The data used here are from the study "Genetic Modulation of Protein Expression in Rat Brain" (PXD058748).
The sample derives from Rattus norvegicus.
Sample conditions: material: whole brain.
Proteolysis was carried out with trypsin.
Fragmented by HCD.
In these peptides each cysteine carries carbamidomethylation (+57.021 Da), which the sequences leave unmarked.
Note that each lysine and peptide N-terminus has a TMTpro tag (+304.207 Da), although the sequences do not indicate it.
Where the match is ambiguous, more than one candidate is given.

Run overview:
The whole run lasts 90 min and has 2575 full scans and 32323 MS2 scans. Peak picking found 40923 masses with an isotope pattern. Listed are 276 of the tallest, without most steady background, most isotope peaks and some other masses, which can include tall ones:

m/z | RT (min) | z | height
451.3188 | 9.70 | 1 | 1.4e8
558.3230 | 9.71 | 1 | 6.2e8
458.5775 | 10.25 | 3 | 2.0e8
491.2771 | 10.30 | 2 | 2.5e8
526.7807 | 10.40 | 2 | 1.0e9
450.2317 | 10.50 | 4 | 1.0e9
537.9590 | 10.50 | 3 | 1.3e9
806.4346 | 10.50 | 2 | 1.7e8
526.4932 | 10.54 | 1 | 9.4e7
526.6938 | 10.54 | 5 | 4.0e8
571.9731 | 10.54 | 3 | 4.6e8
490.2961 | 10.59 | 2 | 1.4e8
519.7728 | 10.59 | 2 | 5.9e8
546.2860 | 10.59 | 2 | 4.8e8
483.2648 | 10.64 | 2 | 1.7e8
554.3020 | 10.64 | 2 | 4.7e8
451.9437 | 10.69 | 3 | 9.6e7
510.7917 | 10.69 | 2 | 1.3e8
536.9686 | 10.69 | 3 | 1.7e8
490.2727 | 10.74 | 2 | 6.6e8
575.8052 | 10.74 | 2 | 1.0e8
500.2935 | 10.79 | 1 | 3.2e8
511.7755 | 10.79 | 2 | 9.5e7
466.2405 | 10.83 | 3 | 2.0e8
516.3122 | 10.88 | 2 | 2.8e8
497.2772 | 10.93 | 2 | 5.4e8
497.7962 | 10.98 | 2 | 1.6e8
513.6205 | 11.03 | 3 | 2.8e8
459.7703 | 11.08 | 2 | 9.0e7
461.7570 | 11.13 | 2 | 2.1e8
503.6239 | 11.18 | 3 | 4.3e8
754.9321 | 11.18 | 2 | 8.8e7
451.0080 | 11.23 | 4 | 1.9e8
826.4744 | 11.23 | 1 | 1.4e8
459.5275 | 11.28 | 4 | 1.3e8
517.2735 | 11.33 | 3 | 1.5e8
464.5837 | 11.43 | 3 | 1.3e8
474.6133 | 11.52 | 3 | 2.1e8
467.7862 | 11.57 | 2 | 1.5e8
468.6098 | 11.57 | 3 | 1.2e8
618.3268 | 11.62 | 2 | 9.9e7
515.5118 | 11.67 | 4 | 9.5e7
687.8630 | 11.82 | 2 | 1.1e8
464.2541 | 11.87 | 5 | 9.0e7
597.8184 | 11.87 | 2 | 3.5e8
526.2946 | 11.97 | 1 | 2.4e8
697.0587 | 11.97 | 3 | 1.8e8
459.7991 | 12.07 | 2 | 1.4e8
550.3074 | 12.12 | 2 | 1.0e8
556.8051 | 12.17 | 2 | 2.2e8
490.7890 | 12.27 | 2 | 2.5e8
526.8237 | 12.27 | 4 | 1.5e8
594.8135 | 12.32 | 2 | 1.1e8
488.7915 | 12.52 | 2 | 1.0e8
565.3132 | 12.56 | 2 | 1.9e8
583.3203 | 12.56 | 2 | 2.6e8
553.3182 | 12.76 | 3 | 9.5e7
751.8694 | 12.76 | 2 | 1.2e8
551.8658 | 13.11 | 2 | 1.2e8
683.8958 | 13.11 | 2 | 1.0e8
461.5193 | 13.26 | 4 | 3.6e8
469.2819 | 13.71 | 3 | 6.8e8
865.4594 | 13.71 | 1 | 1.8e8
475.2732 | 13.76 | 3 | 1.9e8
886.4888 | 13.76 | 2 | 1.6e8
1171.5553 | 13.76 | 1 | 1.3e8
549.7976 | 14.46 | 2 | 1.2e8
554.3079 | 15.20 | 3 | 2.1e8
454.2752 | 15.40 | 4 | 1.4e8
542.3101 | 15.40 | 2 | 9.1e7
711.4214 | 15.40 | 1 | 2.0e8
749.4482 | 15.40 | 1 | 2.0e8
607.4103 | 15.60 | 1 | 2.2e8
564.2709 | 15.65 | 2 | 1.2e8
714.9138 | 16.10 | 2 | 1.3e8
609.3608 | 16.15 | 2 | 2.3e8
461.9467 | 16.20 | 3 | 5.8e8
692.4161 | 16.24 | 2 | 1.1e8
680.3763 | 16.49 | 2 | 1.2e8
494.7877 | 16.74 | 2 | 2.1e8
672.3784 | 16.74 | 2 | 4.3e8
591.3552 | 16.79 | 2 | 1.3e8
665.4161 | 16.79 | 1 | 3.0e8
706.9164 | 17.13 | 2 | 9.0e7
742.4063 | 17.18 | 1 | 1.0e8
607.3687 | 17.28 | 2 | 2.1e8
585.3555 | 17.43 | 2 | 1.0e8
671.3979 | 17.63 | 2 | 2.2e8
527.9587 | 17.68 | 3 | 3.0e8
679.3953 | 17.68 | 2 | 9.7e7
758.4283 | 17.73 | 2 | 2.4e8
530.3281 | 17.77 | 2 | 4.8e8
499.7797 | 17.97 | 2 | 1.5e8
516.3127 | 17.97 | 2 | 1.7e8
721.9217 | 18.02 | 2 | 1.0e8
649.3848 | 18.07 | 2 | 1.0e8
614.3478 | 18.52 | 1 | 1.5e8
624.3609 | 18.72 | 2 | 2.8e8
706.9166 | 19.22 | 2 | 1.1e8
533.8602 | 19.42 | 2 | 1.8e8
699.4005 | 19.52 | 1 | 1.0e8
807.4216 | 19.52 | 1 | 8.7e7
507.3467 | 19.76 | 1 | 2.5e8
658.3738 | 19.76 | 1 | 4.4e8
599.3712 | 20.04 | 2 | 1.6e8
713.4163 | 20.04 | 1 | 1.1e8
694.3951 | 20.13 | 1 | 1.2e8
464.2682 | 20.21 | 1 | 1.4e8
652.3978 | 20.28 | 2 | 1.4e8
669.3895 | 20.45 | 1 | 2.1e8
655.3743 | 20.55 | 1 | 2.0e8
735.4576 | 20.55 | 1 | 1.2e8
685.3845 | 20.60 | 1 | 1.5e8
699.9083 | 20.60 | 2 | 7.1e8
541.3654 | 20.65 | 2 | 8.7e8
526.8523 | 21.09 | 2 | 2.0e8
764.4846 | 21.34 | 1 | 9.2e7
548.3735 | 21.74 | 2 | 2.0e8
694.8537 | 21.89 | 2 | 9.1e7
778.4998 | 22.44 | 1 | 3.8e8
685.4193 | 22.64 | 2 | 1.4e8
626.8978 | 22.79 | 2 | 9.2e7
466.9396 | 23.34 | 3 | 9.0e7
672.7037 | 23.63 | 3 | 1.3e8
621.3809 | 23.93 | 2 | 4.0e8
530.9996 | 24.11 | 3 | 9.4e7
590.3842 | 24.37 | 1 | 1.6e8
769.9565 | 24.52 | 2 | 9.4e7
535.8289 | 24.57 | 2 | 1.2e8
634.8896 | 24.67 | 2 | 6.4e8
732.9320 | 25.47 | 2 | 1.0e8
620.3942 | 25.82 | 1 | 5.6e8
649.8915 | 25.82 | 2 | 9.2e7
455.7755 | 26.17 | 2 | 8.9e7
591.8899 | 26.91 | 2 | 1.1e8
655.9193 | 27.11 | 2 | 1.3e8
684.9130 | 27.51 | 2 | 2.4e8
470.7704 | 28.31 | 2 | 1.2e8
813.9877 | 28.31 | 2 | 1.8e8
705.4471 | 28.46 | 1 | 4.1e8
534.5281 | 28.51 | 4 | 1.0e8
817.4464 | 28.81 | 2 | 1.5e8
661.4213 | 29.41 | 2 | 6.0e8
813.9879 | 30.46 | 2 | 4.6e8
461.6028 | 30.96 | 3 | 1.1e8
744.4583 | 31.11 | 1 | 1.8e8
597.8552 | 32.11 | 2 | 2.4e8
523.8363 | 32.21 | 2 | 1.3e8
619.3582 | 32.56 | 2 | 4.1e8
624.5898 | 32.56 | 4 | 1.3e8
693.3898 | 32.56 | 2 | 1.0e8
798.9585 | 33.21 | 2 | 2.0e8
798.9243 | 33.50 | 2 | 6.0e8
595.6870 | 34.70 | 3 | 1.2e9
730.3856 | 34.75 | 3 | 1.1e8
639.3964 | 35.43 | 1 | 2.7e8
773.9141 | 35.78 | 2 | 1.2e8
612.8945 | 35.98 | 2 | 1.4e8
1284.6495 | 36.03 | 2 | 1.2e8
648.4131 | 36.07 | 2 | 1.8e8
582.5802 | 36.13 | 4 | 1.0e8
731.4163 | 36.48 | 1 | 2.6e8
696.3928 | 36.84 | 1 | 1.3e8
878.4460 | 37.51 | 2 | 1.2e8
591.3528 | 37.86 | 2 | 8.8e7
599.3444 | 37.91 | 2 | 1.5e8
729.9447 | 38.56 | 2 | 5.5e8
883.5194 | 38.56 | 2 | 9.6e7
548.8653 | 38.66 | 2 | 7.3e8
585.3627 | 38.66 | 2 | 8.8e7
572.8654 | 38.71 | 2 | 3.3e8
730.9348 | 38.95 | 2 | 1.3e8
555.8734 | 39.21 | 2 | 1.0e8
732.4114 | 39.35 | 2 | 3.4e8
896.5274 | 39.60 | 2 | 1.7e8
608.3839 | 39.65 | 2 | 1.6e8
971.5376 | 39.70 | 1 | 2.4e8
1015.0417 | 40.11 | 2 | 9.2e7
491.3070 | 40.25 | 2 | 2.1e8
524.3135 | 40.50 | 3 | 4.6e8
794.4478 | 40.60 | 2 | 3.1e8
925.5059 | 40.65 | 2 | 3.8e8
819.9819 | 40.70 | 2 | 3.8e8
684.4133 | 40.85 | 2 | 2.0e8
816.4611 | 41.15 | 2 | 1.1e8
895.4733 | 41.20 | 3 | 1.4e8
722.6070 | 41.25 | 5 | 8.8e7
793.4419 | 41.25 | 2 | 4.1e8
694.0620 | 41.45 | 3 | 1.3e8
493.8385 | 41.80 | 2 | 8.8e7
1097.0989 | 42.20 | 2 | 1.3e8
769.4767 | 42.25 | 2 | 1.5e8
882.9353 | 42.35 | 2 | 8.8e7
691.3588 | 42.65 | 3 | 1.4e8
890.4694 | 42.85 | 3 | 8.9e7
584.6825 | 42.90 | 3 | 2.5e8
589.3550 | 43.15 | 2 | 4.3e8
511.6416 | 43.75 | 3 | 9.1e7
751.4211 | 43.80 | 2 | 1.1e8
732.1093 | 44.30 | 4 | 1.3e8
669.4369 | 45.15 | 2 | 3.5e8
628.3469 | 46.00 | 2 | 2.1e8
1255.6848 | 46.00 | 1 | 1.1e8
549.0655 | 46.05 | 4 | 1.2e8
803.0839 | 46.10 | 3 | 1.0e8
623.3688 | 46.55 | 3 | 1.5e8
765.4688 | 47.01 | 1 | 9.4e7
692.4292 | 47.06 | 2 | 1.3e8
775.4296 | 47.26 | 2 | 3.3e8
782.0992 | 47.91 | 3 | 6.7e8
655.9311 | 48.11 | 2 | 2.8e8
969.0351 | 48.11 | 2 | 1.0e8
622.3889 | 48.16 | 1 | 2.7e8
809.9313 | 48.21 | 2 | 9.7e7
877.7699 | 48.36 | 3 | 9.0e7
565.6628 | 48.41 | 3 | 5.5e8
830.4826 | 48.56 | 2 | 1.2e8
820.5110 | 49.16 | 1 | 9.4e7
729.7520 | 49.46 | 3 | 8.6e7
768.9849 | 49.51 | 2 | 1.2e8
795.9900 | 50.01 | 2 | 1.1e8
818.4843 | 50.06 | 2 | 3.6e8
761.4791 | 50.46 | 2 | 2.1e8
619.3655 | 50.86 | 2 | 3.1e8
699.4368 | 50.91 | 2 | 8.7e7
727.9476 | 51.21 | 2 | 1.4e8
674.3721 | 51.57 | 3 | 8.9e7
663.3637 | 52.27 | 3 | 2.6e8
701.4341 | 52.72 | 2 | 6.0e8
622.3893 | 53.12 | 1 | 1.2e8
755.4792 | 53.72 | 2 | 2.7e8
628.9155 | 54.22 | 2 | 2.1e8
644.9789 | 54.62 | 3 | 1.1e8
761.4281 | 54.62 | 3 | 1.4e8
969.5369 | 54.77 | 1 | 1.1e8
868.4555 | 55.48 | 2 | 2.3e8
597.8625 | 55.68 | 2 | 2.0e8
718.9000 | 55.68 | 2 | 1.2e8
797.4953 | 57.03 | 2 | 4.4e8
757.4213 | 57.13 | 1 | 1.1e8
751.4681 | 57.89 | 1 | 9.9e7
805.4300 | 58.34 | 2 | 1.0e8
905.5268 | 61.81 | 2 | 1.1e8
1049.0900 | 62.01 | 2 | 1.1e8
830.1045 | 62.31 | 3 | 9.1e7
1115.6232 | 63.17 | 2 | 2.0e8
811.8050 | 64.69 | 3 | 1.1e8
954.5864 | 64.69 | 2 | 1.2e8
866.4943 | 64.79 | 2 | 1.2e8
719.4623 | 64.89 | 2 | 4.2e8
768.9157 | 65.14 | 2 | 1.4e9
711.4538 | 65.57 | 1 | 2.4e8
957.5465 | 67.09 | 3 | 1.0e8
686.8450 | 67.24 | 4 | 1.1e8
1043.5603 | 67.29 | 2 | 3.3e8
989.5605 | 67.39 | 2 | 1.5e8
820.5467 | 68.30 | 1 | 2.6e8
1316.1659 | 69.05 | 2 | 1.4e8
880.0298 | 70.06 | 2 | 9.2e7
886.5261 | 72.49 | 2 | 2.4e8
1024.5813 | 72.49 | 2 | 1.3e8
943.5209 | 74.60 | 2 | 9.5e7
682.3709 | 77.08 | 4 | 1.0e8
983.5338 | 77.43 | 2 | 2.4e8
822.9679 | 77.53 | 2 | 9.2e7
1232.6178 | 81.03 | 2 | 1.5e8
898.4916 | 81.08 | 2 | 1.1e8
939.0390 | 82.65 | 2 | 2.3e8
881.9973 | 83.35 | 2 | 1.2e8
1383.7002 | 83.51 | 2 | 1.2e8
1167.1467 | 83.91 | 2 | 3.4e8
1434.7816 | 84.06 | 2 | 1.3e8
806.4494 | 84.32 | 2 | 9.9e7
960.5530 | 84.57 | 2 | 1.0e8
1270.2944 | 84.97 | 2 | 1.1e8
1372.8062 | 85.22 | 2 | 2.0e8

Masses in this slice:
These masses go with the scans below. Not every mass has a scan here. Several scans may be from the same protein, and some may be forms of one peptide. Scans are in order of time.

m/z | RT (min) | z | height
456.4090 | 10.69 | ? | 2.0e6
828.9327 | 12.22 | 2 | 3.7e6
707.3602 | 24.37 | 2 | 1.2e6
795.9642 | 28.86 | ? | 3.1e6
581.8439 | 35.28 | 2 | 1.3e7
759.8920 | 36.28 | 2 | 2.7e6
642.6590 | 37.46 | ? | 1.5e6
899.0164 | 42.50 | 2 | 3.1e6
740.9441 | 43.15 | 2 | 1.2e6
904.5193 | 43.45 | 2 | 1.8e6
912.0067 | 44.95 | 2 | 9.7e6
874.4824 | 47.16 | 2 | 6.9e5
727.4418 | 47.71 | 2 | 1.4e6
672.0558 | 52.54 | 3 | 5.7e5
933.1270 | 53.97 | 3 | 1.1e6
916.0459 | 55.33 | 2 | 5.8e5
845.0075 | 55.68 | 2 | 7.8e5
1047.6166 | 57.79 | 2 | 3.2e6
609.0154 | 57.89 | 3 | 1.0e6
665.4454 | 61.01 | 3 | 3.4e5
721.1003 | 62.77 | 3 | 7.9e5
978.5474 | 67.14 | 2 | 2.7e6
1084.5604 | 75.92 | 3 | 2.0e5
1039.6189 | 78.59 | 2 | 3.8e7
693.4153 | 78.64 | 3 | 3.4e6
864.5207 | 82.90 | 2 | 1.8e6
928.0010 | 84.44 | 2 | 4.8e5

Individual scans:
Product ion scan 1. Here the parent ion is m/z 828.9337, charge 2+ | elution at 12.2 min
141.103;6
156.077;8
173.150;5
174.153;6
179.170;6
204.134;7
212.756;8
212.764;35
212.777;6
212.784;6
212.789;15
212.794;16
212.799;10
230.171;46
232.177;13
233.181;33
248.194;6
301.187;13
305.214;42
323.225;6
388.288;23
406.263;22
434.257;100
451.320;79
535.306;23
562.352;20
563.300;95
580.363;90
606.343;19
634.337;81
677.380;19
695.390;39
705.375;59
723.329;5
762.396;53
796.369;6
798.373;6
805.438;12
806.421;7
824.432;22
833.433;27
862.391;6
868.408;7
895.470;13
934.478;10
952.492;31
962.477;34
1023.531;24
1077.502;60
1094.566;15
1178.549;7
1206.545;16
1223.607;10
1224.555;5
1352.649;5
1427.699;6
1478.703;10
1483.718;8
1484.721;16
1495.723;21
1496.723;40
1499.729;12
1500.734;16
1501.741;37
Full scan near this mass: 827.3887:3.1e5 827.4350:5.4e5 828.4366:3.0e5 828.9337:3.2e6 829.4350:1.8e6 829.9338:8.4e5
Peak labels:
451.32	y1 +K
580.36	y2 +E
695.39	y3 +D
824.43	y4 +E
895.47	y5 +A
952.49	y6 +G
1023.53	y7 +A
1094.57	y8 +A
1223.61	y9 +E
434.26	b1 +E
563.30	b2 +E
634.34	b3 +A
705.38	b4 +A
762.40	b5 +G
833.43	b6 +A
962.48	b7 +E
1077.50	b8 +D
1206.55	b9 +E
562.35	y2-H2O
677.38	y3-H2O
806.42	y4-H2O
934.48	y6-H2O
406.26	a1
535.31	a2
606.34	a3
805.44	a6
1178.55	a9
305.21	tag ion
What it could be: {"EEAAGAEDEK": "99%"}

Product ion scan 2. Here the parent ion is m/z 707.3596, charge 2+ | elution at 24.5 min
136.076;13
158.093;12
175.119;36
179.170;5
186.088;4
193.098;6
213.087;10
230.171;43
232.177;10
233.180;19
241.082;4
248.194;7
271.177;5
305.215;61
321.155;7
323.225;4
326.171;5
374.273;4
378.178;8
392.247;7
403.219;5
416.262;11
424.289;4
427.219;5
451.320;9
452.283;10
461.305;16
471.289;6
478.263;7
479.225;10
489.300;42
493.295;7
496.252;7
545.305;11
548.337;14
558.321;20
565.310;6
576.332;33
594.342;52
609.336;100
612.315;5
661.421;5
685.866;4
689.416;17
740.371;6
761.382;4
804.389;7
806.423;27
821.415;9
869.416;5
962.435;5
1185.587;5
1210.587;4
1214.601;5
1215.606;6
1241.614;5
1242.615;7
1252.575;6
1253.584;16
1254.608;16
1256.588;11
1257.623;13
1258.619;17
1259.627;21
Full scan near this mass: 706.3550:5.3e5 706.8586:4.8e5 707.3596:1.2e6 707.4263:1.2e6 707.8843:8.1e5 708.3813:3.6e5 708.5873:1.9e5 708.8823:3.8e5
Peak labels:
175.12	y1 +R
416.26	y3 +QL
545.31	y4 +E
962.44	y7 +CQE
452.28	b1 +F
612.32	b2 +C
740.37	b3 +Q
869.42	b4 +E
158.09	y1-NH3
271.18	y2-NH3
424.29	a1
305.22	tag ion
What it could be: {"FCQEEQLR": "90%"}
Probable co-eluting peptide: STTPDITGYR/2 at m/z 707.88, with b2 493.30, y4 496.25, b3 594.34, y5 609.34, b5 806.42, y7 821.42

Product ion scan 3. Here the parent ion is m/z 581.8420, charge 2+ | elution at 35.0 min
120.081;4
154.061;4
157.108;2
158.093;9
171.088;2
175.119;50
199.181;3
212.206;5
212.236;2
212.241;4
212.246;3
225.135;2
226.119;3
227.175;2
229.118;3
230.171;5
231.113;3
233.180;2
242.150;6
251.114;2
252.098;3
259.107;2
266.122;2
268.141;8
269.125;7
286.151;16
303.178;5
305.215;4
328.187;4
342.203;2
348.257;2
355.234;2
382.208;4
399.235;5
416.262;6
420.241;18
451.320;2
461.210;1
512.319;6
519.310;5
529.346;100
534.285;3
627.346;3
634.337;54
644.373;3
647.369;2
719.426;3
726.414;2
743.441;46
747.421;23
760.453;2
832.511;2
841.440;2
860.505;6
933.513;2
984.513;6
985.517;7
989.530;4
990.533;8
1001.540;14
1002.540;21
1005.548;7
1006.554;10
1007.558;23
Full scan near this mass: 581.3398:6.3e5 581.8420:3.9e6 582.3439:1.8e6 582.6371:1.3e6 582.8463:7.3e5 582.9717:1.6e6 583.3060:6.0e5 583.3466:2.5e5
Peak labels:
175.12	y1 +R
303.18	y2 +Q
416.26	y3 +L
529.35	y4 +L
644.37	y5 +D
743.44	y6 +V
420.24	b1 +D
519.31	b2 +V
634.34	b3 +D
747.42	b4 +L
860.51	b5 +L
157.11	y1-H2O
158.09	y1-NH3
286.15	y2-NH3
399.24	y3-NH3
512.32	y4-NH3
627.35	y5-NH3
726.41	y6-NH3
719.43	a4
832.51	a5
199.18	int(LL-CO)
227.18	int(LL)
229.12	int(DL)
242.15	int(LQ)
328.19	int(VDL)
342.20	int(DLL)
355.23	int(LLQ)
305.22	tag ion
What it could be: {"DVDLLQR": "99%"}

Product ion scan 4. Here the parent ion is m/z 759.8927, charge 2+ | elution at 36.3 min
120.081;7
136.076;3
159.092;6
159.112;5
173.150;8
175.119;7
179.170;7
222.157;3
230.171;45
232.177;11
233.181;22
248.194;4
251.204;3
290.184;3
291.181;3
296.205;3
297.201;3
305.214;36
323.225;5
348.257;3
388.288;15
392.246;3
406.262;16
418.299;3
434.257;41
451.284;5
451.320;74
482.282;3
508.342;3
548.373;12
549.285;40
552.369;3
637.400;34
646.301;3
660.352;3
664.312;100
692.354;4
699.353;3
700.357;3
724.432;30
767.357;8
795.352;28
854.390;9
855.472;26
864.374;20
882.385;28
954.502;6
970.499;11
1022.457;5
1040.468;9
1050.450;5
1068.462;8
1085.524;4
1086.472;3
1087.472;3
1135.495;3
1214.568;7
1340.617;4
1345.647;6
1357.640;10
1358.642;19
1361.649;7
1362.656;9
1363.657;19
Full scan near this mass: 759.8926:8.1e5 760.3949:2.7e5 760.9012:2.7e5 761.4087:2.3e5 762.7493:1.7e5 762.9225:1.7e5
Peak labels:
451.32	y1 +K
637.40	y2 +W
724.43	y3 +S
855.47	y4 +M
970.50	y5 +D
1085.52	y6 +D
434.26	b1 +E
549.29	b2 +D
664.31	b3 +D
795.35	b4 +M
882.39	b5 +S
1068.46	b6 +W
646.30	b3-H2O
864.37	b5-H2O
1050.45	b6-H2O
406.26	a1
767.36	a4
854.39	a5
1040.47	a6
159.09	imm(W)
305.21	tag ion
What it could be: {"EDDMSWK": "99%"}

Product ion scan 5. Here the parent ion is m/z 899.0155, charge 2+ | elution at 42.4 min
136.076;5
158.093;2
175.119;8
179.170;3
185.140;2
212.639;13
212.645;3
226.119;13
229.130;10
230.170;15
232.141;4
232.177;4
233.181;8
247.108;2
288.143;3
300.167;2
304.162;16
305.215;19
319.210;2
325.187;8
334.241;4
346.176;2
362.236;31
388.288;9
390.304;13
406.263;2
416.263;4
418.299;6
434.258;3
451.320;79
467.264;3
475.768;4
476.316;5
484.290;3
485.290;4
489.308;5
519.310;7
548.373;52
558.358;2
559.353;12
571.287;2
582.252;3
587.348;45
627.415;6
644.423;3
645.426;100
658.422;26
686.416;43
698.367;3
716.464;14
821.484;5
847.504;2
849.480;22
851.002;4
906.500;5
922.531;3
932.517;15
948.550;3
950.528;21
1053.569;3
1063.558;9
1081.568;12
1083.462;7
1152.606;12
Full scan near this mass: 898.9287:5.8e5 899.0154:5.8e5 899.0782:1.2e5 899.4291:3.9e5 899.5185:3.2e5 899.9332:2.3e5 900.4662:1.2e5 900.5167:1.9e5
Peak labels:
451.32	y1 +K
548.37	y2 +P
645.43	y3 +P
716.46	y4 +A
847.50	y5 +M
948.55	y6 +T
362.24	b1 +G
587.35	b3 +PQ
686.42	b4 +V
849.48	b5 +Y
950.53	b6 +T
1081.57	b7 +M
1152.61	b8 +A
627.42	y3-H2O
932.52	b6-H2O
1063.56	b7-H2O
334.24	a1
559.35	a3
658.42	a4
821.48	a5
922.53	a6
1053.57	a7
226.12	int(PQ)
325.19	int(PQV)
136.08	imm(Y)
305.22	tag ion
What it could be: {"GPQVYTMAPPK": "99%"}

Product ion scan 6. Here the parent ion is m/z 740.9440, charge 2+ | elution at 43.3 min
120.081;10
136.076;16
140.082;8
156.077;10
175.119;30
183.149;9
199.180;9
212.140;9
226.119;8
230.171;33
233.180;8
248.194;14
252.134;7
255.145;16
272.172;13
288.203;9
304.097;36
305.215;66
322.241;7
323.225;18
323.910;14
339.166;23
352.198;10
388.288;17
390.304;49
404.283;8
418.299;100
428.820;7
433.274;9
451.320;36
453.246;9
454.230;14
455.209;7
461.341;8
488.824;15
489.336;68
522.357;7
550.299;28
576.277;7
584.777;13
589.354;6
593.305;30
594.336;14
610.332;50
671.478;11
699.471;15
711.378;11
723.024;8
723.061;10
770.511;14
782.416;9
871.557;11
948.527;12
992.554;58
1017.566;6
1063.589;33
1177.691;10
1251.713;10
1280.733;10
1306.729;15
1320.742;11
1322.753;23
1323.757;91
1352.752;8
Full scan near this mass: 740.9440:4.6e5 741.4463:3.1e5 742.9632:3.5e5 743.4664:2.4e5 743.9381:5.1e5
Peak labels:
175.12	y1 +R
272.17	y2 +P
610.33	y6
711.38	y7 +T
782.42	y8 +A
992.55	y10 +PL
1063.59	y11 +A
418.30	b1 +L
489.34	b2 +A
699.47	b4 +PL
770.51	b5 +A
871.56	b6 +T
255.15	y2-NH3
593.31	y6-NH3
390.30	a1
461.34	a2
671.48	a4
252.13	int(PPG)
339.17	int(PPGS)
305.22	tag ion
What it could be: {"LAPLATPPGSPR": "99%"}

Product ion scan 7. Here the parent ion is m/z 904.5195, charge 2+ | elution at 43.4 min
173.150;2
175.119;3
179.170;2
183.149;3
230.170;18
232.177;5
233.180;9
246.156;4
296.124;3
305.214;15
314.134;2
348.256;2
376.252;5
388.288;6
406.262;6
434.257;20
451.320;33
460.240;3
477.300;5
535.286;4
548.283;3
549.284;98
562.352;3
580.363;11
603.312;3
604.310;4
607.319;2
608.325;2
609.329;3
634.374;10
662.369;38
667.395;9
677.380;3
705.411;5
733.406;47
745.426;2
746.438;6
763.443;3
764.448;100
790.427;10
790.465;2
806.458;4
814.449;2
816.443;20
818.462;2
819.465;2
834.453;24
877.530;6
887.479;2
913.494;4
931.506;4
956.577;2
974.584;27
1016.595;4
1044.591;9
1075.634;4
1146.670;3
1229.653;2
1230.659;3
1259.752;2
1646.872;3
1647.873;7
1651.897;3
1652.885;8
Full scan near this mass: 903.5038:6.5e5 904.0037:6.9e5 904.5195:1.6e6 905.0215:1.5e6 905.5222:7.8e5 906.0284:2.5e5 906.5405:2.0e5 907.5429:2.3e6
Peak labels:
451.32	y1 +K
580.36	y2 +E
667.40	y3 +S
764.45	y4 +P
877.53	y5 +L
974.58	y6 +P
1075.63	y7 +T
1146.67	y8 +A
1259.75	y9 +I
434.26	b1 +E
549.28	b2 +D
662.37	b3 +I
733.41	b4 +A
834.45	b5 +T
931.51	b6 +P
1044.59	b7 +L
562.35	y2-H2O
746.44	y4-H2O
956.58	y6-H2O
816.44	b5-H2O
913.49	b6-H2O
406.26	a1
634.37	a3
705.41	a4
806.46	a5
1016.60	a7
296.12	int(PSE-H2O)
314.13	int(PSE)
305.21	tag ion
What it could be: {"EDIATPLPSEK": "99%"}

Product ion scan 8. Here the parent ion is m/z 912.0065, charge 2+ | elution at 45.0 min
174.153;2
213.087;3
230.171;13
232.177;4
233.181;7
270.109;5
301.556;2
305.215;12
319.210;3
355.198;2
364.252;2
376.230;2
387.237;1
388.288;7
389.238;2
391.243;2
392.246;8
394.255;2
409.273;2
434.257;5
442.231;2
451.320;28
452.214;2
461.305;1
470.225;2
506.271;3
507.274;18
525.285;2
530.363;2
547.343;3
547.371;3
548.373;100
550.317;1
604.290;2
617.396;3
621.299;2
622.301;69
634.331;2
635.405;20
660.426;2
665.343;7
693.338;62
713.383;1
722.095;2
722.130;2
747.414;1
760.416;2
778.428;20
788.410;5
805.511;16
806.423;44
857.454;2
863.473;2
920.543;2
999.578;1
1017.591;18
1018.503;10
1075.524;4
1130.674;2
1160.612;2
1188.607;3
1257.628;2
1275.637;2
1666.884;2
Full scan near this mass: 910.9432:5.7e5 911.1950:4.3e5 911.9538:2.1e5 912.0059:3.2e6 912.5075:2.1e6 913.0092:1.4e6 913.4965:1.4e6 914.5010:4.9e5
Peak labels:
451.32	y1 +K
548.37	y2 +P
635.41	y3 +S
805.51	y5 +GL
920.54	y6 +D
1017.59	y7 +P
1130.67	y8 +L
392.25	b1 +S
507.27	b2 +D
622.30	b3 +D
693.34	b4 +A
806.42	b5 +L
1018.50	b7 +PD
1075.52	b8 +G
1188.61	b9 +L
1275.64	b10 +S
530.36	y2-H2O
617.40	y3-H2O
999.58	y7-H2O
604.29	b3-H2O
788.41	b5-H2O
1257.63	b10-H2O
364.25	a1
665.34	a4
778.43	a5
1160.61	a9
213.09	int(PD)
270.11	int(PDG)
355.20	int(GLSP)
470.23	int(PDGLS)
305.22	tag ion
What it could be: {"SDDALPDGLSPK": "99%"}

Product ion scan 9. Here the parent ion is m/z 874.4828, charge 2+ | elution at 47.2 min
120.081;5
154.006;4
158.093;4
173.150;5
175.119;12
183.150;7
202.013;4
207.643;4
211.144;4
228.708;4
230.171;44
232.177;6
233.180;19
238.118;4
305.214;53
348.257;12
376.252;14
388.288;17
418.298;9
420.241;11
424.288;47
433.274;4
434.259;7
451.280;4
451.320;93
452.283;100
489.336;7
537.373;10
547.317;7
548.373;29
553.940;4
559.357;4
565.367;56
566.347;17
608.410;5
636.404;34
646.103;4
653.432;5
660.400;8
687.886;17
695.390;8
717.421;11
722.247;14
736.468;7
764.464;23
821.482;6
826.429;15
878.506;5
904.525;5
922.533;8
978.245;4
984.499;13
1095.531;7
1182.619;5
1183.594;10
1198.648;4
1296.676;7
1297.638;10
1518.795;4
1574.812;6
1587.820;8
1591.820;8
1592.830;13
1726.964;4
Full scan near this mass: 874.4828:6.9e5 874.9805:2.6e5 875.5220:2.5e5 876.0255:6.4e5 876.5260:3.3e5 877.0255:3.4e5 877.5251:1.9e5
Peak labels:
451.32	y1 +K
566.35	y2 +D
695.39	y3 +E
826.43	y4 +M
984.50	y6 +GT
1183.59	y8 +AQ
1296.68	y9 +L
452.28	b1 +F
565.37	b2 +L
636.40	b3 +A
764.46	b4 +Q
821.48	b5 +G
922.53	b6 +T
1182.62	b8 +ME
1297.64	b9 +D
1095.53	y7-NH3
904.53	b6-H2O
424.29	a1
537.37	a2
608.41	a3
736.47	a4
120.08	imm(F)
305.21	tag ion
What it could be: {"FLAQGTMEDK": "99%"}

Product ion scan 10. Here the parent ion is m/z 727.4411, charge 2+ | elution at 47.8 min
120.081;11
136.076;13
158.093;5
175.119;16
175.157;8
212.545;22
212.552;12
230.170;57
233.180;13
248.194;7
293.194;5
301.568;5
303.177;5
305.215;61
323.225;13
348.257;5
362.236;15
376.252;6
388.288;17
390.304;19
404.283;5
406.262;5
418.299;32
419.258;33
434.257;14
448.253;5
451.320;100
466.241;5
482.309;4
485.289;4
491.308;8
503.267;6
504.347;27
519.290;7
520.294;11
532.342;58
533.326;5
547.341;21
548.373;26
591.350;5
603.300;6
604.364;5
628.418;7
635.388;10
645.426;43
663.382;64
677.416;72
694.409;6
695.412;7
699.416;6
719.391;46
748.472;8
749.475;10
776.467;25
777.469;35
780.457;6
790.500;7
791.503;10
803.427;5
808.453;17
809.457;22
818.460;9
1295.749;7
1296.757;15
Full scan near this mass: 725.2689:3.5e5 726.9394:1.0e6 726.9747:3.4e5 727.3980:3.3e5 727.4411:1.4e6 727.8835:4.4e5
Peak labels:
451.32	y1 +K
548.37	y2 +P
645.43	y3 +P
418.30	b1 +L
532.34	b2 +N
695.41	b3 +Y
390.30	a1
504.35	a2
136.08	imm(Y)
305.22	tag ion
What it could be: {"LNYNPPK": "90%"}
Probable co-eluting peptide: GGIMLPEK/2 at m/z 726.94, with b2 419.26, b4 663.38, y3 677.42, b5 776.47, y4 790.50

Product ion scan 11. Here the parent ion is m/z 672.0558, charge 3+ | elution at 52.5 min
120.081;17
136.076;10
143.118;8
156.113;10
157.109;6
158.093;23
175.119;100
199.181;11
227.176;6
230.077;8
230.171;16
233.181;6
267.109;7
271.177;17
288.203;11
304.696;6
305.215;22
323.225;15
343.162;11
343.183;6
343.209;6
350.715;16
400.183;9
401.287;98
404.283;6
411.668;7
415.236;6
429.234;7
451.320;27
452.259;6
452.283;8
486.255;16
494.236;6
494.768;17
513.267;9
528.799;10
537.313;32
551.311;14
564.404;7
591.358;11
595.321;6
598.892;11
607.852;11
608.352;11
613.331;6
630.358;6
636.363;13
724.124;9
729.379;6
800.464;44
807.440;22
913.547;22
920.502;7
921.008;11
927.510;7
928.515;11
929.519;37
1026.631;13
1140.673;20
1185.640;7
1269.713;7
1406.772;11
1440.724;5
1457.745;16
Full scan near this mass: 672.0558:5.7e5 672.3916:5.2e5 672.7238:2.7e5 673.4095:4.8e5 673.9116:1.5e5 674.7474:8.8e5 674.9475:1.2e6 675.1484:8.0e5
Peak labels:
175.12	y1 +R
288.20	y2 +I
401.29	y3 +I
630.36	y5 +ND
800.46	y7 +GI
913.55	y8 +I
1026.63	y9 +I
1140.67	y10 +N
1269.71	y11 +E
1406.77	y12 +H
452.28	b1 +F
304.70	b2++ +R
494.77	b5++ +HEN
551.31	b6++ +I
607.85	b7++ +I
636.36	b8++ +G
807.44	b11++ +IND
157.11	y1-H2O
158.09	y1-NH3
271.18	y2-NH3
613.33	y5-NH3
591.36	b2-NH3
429.23	b4-NH3++
486.26	b5-NH3++
199.18	int(II-CO)
227.18	int(II)
230.08	int(ND)
267.11	int(HE)
343.16	int(IND)
400.18	int(GIND)
494.24	int(HENI)
120.08	imm(F)
305.22	tag ion
608.35	b7++ M+1
What it could be: {"FRHENIIGINDIIR": "99%"}

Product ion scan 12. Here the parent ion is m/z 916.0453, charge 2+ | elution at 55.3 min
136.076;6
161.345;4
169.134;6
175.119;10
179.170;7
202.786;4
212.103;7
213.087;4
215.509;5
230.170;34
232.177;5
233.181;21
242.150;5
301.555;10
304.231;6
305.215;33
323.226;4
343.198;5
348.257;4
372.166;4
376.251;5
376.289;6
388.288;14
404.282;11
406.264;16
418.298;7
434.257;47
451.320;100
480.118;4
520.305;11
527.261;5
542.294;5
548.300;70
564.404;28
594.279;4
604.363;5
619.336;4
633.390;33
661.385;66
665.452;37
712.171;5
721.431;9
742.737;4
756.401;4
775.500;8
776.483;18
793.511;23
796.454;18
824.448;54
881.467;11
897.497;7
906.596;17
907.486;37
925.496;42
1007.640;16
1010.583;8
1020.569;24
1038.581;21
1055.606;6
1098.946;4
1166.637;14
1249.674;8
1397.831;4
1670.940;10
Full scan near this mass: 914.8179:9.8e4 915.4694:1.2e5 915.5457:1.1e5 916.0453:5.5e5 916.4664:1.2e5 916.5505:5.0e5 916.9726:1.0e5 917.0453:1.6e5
Peak labels:
451.32	y1 +K
564.40	y2 +L
665.45	y3 +T
793.51	y4 +Q
906.60	y5 +I
1007.64	y6 +T
1397.83	y9 +NLY
434.26	b1 +E
548.30	b2 +N
661.39	b3 +L
824.45	b4 +Y
925.50	b5 +T
1038.58	b6 +I
1166.64	b7 +Q
775.50	y4-H2O
776.48	y4-NH3
907.49	b5-H2O
1020.57	b6-H2O
1249.67	b8-H2O
406.26	a1
520.31	a2
633.39	a3
796.45	a4
897.50	a5
1010.58	a6
242.15	int(IQ)
343.20	int(TIQ)
136.08	imm(Y)
305.22	tag ion
What it could be: {"ENLYTIQTLK": "99%"}

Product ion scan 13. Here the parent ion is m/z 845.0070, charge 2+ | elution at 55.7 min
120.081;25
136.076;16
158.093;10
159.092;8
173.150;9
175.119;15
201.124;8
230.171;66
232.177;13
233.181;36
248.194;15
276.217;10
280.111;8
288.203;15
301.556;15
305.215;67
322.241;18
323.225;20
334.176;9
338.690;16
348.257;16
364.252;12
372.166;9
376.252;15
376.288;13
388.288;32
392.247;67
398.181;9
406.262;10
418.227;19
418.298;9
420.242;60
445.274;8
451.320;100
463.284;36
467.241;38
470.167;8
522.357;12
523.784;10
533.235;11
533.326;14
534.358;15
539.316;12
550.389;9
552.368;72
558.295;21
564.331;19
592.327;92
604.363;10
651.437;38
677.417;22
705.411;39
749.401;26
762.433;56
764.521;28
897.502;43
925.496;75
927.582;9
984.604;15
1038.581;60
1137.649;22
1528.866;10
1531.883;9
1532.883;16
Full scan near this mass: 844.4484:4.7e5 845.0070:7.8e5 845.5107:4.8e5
Peak labels:
451.32	y1 +K
552.37	y2 +T
651.44	y3 +V
764.52	y4 +L
927.58	y5 +Y
984.60	y6 +G
392.25	b1 +S
463.28	b2 +A
592.33	b3 +E
705.41	b4 +L
762.43	b5 +G
925.50	b6 +Y
1038.58	b7 +L
1137.65	b8 +V
534.36	y2-H2O
445.27	b2-H2O
364.25	a1
564.33	a3
677.42	a4
897.50	a6
201.12	int(VT)
334.18	int(LGY)
136.08	imm(Y)
305.22	tag ion
What it could be: {"SAELGYLVTK": "99%"}

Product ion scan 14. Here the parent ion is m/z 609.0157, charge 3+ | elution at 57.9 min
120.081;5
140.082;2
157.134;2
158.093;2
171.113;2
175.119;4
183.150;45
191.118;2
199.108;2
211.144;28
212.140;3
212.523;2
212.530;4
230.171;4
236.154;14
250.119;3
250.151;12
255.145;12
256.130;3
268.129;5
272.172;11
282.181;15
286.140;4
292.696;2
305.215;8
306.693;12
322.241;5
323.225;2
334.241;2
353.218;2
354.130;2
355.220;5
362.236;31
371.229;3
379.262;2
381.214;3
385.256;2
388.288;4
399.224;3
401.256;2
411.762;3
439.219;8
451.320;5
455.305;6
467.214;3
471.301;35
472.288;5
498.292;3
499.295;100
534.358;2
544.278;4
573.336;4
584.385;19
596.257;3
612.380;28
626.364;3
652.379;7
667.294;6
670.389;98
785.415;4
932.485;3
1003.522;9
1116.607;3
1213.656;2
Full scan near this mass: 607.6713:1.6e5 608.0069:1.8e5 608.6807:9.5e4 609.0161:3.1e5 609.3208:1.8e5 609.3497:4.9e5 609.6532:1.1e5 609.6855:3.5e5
Peak labels:
175.12	y1 +R
272.17	y2 +P
385.26	y3 +I
472.29	y4 +S
573.34	y5 +T
670.39	y6 +P
785.42	y7 +D
932.49	y8 +F
1003.52	y9 +A
1116.61	y10 +L
1213.66	y11 +P
362.24	b1 +G
499.30	b2 +H
250.15	b2++
612.38	b3 +I
306.69	b3++
355.22	b4++ +P
411.76	b5++ +L
158.09	y1-NH3
255.15	y2-NH3
652.38	y6-H2O
334.24	a1
471.30	a2
584.39	a3
171.11	int(PT-CO)
183.15	int(IP-CO)
199.11	int(PT)
211.14	int(IP)
268.13	int(PTS-H2O)
282.18	int(PLA)
286.14	int(PTS)
399.22	int(PTSI)
544.28	int(PLAFD)
120.08	imm(F)
305.22	tag ion
What it could be: {"GHIPLAFDPTSIPR": "99%"}

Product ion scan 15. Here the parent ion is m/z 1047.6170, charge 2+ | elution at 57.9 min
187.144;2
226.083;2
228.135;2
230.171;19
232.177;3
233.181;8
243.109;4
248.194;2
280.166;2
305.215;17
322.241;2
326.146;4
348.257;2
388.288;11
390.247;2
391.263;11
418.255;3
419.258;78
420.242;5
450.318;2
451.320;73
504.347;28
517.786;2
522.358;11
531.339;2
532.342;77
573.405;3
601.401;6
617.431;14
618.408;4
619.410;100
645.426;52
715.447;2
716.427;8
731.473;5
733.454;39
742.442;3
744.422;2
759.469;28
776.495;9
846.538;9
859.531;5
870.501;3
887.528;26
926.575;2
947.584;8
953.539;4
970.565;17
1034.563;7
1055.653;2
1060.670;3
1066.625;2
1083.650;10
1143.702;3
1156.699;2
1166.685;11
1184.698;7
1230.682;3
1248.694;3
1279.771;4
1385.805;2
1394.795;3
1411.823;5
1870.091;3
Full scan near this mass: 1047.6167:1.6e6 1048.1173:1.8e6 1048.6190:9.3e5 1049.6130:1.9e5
Peak labels:
451.32	y1 +K
522.36	y2 +A
619.41	y3 +P
733.45	y4 +N
846.54	y5 +I
947.58	y6 +T
1060.67	y7 +L
419.26	b1 +N
532.34	b2 +L
645.43	b3 +I
759.47	b4 +N
887.53	b5 +Q
1034.56	b6 +M[Oxidation]
1248.69	b8 +LT
601.40	y3-H2O
715.45	y4-H2O
716.43	y4-NH3
1143.70	y8-CH4SO
1385.81	y10-CH4SO
742.44	b4-NH3
870.50	b5-NH3
970.57	b6-CH4SO
1083.65	b7-CH4SO
1184.70	b8-CH4SO
1230.68	b8-H2O
1411.82	b10-CH4SO
391.26	a1
504.35	a2
617.43	a3
731.47	a4
859.53	a5
228.14	int(IN)
243.11	int(NQ)
305.22	tag ion
What it could be: {"NLINQM[Oxidation]LTINPAK": "99%"}

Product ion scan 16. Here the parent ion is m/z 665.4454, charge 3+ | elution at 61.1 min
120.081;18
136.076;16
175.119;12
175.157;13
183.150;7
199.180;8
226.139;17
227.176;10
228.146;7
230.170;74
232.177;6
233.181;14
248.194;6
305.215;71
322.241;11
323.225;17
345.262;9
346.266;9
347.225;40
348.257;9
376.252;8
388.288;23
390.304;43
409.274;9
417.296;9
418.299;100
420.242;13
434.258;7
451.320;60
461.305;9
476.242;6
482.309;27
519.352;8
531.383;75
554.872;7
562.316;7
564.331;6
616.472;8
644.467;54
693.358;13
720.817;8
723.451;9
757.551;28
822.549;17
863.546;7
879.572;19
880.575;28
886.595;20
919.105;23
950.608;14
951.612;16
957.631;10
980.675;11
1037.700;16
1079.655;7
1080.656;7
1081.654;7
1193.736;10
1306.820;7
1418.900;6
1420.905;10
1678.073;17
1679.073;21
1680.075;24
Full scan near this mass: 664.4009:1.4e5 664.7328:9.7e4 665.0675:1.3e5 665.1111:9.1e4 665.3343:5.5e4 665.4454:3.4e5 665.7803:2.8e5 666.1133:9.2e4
Peak labels:
451.32	y1 +K
980.68	y3 +PK
1037.70	y4 +G
519.35	y4++
554.87	y5++ +A
418.30	b1 +I
531.38	b2 +L
644.47	b3 +L
757.55	b4 +L
886.60	b5 +E
957.63	b6 +A
390.30	a1
616.47	a3
305.22	tag ion
What it could be: {"ILLLEAGPKK": "99%"}

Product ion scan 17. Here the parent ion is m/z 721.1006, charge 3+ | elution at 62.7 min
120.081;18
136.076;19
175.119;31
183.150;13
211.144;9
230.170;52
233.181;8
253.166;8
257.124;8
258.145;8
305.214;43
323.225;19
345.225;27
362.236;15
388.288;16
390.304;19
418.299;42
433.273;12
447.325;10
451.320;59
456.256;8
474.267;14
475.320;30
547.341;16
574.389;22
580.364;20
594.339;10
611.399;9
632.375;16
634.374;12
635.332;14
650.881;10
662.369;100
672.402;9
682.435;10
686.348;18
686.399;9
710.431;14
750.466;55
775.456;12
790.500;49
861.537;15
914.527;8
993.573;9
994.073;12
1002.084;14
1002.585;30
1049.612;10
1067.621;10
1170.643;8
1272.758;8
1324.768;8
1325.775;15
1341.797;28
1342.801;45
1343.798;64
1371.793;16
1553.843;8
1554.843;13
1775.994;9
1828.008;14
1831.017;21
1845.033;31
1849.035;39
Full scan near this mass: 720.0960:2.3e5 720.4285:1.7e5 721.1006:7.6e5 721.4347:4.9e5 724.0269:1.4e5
Peak labels:
451.32	y1 +K
580.36	y2 +E
790.50	y4 +PL
861.54	y5 +A
750.47	y10++
418.30	b1 +L
547.34	b2 +E
662.37	b3 +D
775.46	b4 +L
594.34	b7++ +RQQ
650.88	b8++ +L
1371.79	b9 +A
686.40	b9++
914.53	b5-NH3
1170.64	b7-NH3
390.30	a1
634.37	a3
1343.80	a9
305.21	tag ion
What it could be: {"LEDLRQQLAPLEK": "99%"}

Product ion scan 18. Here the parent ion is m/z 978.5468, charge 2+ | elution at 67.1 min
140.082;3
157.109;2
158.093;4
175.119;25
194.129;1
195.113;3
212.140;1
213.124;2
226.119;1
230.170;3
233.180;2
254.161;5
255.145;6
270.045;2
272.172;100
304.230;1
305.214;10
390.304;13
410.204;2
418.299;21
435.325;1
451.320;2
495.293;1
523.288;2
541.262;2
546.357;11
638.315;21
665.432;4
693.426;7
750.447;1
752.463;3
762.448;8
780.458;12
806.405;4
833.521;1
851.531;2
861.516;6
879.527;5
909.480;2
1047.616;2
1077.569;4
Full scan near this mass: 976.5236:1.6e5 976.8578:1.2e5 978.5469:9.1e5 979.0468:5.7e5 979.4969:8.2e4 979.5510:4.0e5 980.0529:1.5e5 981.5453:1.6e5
Peak labels:
175.12	y1 +R
272.17	y2 +P
909.48	y8
1077.57	y10 +PA
418.30	b1 +I
546.36	b2 +Q
693.43	b3 +F
780.46	b4 +S
879.53	b5 +V
1047.62	b7 +PA
157.11	y1-H2O
158.09	y1-NH3
254.16	y2-H2O
255.15	y2-NH3
762.45	b4-H2O
861.52	b5-H2O
390.30	a1
665.43	a3
752.46	a4
851.53	a5
195.11	int(PP)
410.20	int(PPSQ)
523.29	int(PPSQL)
541.26	int(PSQLD)
638.32	int(PPSQLD)
305.21	tag ion
What it could be: {"IQFSVPAPPSQLDPR": "99%"}

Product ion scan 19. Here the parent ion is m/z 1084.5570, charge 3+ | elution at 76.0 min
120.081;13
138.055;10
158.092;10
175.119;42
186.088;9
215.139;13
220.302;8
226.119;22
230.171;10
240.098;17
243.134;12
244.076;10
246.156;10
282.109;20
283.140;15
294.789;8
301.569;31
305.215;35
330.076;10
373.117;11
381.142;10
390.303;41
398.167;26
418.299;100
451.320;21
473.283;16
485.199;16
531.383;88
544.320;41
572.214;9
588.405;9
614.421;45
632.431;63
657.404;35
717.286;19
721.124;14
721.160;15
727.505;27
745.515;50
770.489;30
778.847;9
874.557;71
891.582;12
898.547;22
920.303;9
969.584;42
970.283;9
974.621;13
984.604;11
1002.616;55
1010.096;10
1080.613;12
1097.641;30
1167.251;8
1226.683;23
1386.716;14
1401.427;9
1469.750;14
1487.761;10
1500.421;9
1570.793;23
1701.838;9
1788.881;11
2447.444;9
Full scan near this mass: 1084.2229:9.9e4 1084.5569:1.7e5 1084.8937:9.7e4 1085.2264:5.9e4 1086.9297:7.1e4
Peak labels:
175.12	y1 +R
246.16	y2 +A
473.28	y4 +NL
544.32	y5 +A
657.40	y6 +L
770.49	y7 +L
898.55	y8 +Q
969.58	y9 +A
1097.64	y10 +Q
1226.68	y11 +E
1386.72	y12 +C
1487.76	y13 +T
418.30	b1 +L
531.38	b2 +L
632.43	b3 +T
745.52	b4 +L
874.56	b5 +E
1002.62	b6 +Q
158.09	y1-NH3
1080.61	y10-NH3
1469.75	y13-H2O
1570.79	y14-CH4SO
1701.84	y15-CH4SO
1788.88	y16-CH4SO
614.42	b3-H2O
727.51	b4-H2O
984.60	b6-H2O
390.30	a1
974.62	a6
186.09	int(QG)
215.14	int(LT)
226.12	int(QP)
243.13	int(LE)
283.14	int(PQG)
398.17	int(PQGD)
485.20	int(PQGDS)
305.22	tag ion
What it could be: {"LLTLEQPQGDSMM[Oxidation]TCEQAQLLANLAR": "50%", "LLTLEQPQGDSM[Oxidation]MTCEQAQLLANLAR": "45%"}
The fragments leave the site open.

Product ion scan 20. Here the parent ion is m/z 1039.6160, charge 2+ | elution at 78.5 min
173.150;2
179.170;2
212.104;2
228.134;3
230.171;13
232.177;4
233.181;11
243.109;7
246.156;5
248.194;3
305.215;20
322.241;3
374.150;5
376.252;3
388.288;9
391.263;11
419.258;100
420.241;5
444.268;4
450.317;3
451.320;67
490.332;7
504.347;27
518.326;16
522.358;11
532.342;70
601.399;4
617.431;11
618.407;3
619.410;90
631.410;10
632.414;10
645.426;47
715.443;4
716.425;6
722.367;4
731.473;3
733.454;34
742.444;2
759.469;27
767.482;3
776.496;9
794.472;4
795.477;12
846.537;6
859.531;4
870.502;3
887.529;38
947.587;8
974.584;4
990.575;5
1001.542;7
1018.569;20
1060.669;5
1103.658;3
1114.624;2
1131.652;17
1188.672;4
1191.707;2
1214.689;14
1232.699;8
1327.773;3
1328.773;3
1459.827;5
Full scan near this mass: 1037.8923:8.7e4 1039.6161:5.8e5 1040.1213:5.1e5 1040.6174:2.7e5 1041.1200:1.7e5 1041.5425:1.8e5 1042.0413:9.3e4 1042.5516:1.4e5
Relative to scan 15, the neutral mass is about 16.00 Da lighter. Shared peaks include that scan's b5, y1, y2, y3, y4, y5, y6 and y7. Shifted by that mass: that scan's b6 to 1018.57, b8 to 1232.70.
Peak labels:
451.32	y1 +K
522.36	y2 +A
619.41	y3 +P
733.45	y4 +N
846.54	y5 +I
947.59	y6 +T
1060.67	y7 +L
1191.71	y8 +M
419.26	b1 +N
532.34	b2 +L
645.43	b3 +I
759.47	b4 +N
887.53	b5 +Q
1018.57	b6 +M
1131.65	b7 +L
1232.70	b8 +T
1459.83	b10 +IN
601.40	y3-H2O
715.44	y4-H2O
716.43	y4-NH3
742.44	b4-NH3
870.50	b5-NH3
1001.54	b6-NH3
1114.62	b7-NH3
1214.69	b8-H2O
1327.77	b9-H2O
391.26	a1
504.35	a2
617.43	a3
731.47	a4
859.53	a5
990.58	a6
1103.66	a7
212.10	int(NP)
228.13	int(IN)
243.11	int(NQ)
374.15	int(NQM)
305.22	tag ion
1328.77	b9-H2O M+1
What it could be: {"NLINQMLTINPAK": "99%"}

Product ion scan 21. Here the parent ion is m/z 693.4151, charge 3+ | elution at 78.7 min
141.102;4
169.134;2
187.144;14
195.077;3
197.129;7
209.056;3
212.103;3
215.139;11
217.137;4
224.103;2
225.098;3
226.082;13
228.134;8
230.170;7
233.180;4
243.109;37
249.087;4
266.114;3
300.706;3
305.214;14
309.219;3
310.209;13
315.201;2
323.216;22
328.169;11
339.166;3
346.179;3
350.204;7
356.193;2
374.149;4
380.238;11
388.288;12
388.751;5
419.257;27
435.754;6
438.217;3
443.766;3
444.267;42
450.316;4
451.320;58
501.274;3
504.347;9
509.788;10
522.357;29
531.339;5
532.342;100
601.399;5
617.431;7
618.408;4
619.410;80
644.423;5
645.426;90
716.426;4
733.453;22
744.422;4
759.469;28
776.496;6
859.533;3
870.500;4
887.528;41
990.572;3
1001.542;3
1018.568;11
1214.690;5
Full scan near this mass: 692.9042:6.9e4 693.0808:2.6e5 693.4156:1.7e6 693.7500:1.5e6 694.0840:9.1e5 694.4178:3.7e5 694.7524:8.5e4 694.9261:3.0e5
The same neutral mass as scan 20, in a different charge state and at about the same time. The peaks in common include that scan's b3, b4, b5, b6, y1, y2, y3 and y4.
Peak labels:
451.32	y1 +K
522.36	y2 +A
619.41	y3 +P
310.21	y3++
733.45	y4 +N
419.26	b1 +N
532.34	b2 +L
645.43	b3 +I
759.47	b4 +N
887.53	b5 +Q
1018.57	b6 +M
601.40	y3-H2O
716.43	y4-NH3
870.50	b5-NH3
1001.54	b6-NH3
1214.69	b8-H2O
504.35	a2
617.43	a3
859.53	a5
990.57	a6
187.14	int(LT-CO)
197.13	int(LT-H2O)
212.10	int(NP)
215.14	int(LT)
228.13	int(IN)
243.11	int(NQ)
328.17	int(MLT-H2O)
346.18	int(MLT)
356.19	int(INQ)
374.15	int(NQM)
305.21	tag ion
What it could be: {"NLINQMLTINPAK": "99%"}

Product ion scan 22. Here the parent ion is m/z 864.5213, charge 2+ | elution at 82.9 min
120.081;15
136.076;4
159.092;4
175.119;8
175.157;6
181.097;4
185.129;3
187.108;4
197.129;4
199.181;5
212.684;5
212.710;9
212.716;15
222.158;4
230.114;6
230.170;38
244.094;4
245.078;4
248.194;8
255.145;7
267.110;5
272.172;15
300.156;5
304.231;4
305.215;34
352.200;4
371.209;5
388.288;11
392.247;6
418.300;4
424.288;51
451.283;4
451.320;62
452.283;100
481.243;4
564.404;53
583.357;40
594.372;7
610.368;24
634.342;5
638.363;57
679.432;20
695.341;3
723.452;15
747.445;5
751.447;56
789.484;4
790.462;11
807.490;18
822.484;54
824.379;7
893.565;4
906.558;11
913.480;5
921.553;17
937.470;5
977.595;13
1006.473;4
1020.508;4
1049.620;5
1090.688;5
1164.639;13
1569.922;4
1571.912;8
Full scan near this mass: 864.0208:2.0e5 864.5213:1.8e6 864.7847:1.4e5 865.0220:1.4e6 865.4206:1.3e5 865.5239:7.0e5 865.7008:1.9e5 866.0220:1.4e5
Peak labels:
451.32	y1 +K
564.40	y2 +L
679.43	y3 +D
807.49	y4 +Q
906.56	y5 +V
977.60	y6 +A
1090.69	y7 +L
452.28	b1 +F
638.36	b2 +W
751.45	b3 +L
822.48	b4 +A
921.55	b5 +V
1049.62	b6 +Q
1164.64	b7 +D
789.48	y4-H2O
790.46	y4-NH3
424.29	a1
610.37	a2
723.45	a3
185.13	int(LA)
244.09	int(QD)
371.21	int(WLA)
120.08	imm(F)
159.09	imm(W)
305.22	tag ion
What it could be: {"FWLAVQDLK": "99%"}

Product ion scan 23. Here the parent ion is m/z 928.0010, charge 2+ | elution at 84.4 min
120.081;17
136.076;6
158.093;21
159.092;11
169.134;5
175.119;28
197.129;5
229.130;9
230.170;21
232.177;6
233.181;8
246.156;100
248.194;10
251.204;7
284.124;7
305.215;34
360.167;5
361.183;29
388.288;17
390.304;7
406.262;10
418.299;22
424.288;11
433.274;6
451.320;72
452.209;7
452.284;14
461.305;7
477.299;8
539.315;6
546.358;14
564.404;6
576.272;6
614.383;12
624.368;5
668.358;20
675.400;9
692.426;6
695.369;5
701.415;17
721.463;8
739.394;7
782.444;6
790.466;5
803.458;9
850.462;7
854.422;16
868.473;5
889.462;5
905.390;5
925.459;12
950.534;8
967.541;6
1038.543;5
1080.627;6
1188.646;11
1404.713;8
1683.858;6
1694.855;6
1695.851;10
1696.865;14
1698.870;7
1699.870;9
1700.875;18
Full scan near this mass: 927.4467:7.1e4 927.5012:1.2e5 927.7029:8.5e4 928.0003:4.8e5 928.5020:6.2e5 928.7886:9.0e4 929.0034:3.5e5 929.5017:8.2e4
Peak labels:
175.12	y1 +R
246.16	y2 +A
361.18	y3 +D
452.28	b1 +F
539.32	b2 +S
668.36	b3 +E
868.47	b5 +IS
967.54	b6 +V
1080.63	b7 +L
158.09	y1-NH3
229.13	y2-NH3
850.46	b5-H2O
424.29	a1
120.08	imm(F)
159.09	imm(W)
305.22	tag ion
What it could be: {"FSEISVLIWDDAR": "99%"}

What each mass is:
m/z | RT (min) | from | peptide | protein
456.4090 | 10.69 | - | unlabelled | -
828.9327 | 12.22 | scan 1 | EEAAGAEDEK | Camsap2
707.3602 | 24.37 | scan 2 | FCQEEQLR | Psd2
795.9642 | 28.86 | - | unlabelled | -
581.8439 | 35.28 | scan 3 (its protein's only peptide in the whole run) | DVDLLQR | Sos1 (rests on one peptide)
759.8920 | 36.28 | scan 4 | EDDMSWK | Babam1
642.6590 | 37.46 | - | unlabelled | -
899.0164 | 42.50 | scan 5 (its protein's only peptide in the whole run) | GPQVYTMAPPK | LOC367586 protein (Q5M7V3) (rests on one peptide)
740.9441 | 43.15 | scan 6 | LAPLATPPGSPR | Kcnc3
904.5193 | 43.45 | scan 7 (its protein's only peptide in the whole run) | EDIATPLPSEK | Bltp1 (rests on one peptide)
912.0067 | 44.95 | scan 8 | SDDALPDGLSPK | Rnf214
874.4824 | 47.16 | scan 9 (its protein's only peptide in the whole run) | FLAQGTMEDK | Atrx (rests on one peptide)
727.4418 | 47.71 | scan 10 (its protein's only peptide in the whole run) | LNYNPPK | Gan (rests on one peptide)
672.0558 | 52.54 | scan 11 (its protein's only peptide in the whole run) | FRHENIIGINDIIR | Mapk1 (rests on one peptide)
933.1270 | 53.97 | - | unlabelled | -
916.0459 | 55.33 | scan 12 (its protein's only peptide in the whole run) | ENLYTIQTLK | Epn3 (rests on one peptide)
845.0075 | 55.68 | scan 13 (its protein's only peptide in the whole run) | SAELGYLVTK | Pcdhga10 (rests on one peptide)
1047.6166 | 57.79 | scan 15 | NLINQM[Oxidation]LTINPAK | Camk2b (or a close relative)
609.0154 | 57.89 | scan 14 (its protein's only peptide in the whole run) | GHIPLAFDPTSIPR | Ncor2 (rests on one peptide)
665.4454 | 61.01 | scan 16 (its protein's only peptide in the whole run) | ILLLEAGPKK | Coq6 (rests on one peptide)
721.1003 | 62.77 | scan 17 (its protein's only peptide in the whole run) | LEDLRQQLAPLEK | Mcu (rests on one peptide)
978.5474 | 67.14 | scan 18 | IQFSVPAPPSQLDPR | Ppp1r1b
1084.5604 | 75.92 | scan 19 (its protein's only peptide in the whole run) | LLTLEQPQGDSMM[Oxidation]TCEQAQLLANLAR (site uncertain) | Catechol-O-methyltransferase domain containing 1 (Predicted), isoform CRA_b (A6KKT6) (rests on one peptide)
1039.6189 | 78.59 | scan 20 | NLINQMLTINPAK | Camk2b (or a close relative)
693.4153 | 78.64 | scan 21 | NLINQMLTINPAK | Camk2b (or a close relative)
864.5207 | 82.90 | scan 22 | FWLAVQDLK | RCG20857 (A6JDP6)
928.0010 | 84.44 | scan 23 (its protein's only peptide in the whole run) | FSEISVLIWDDAR | Wdr45 (rests on one peptide)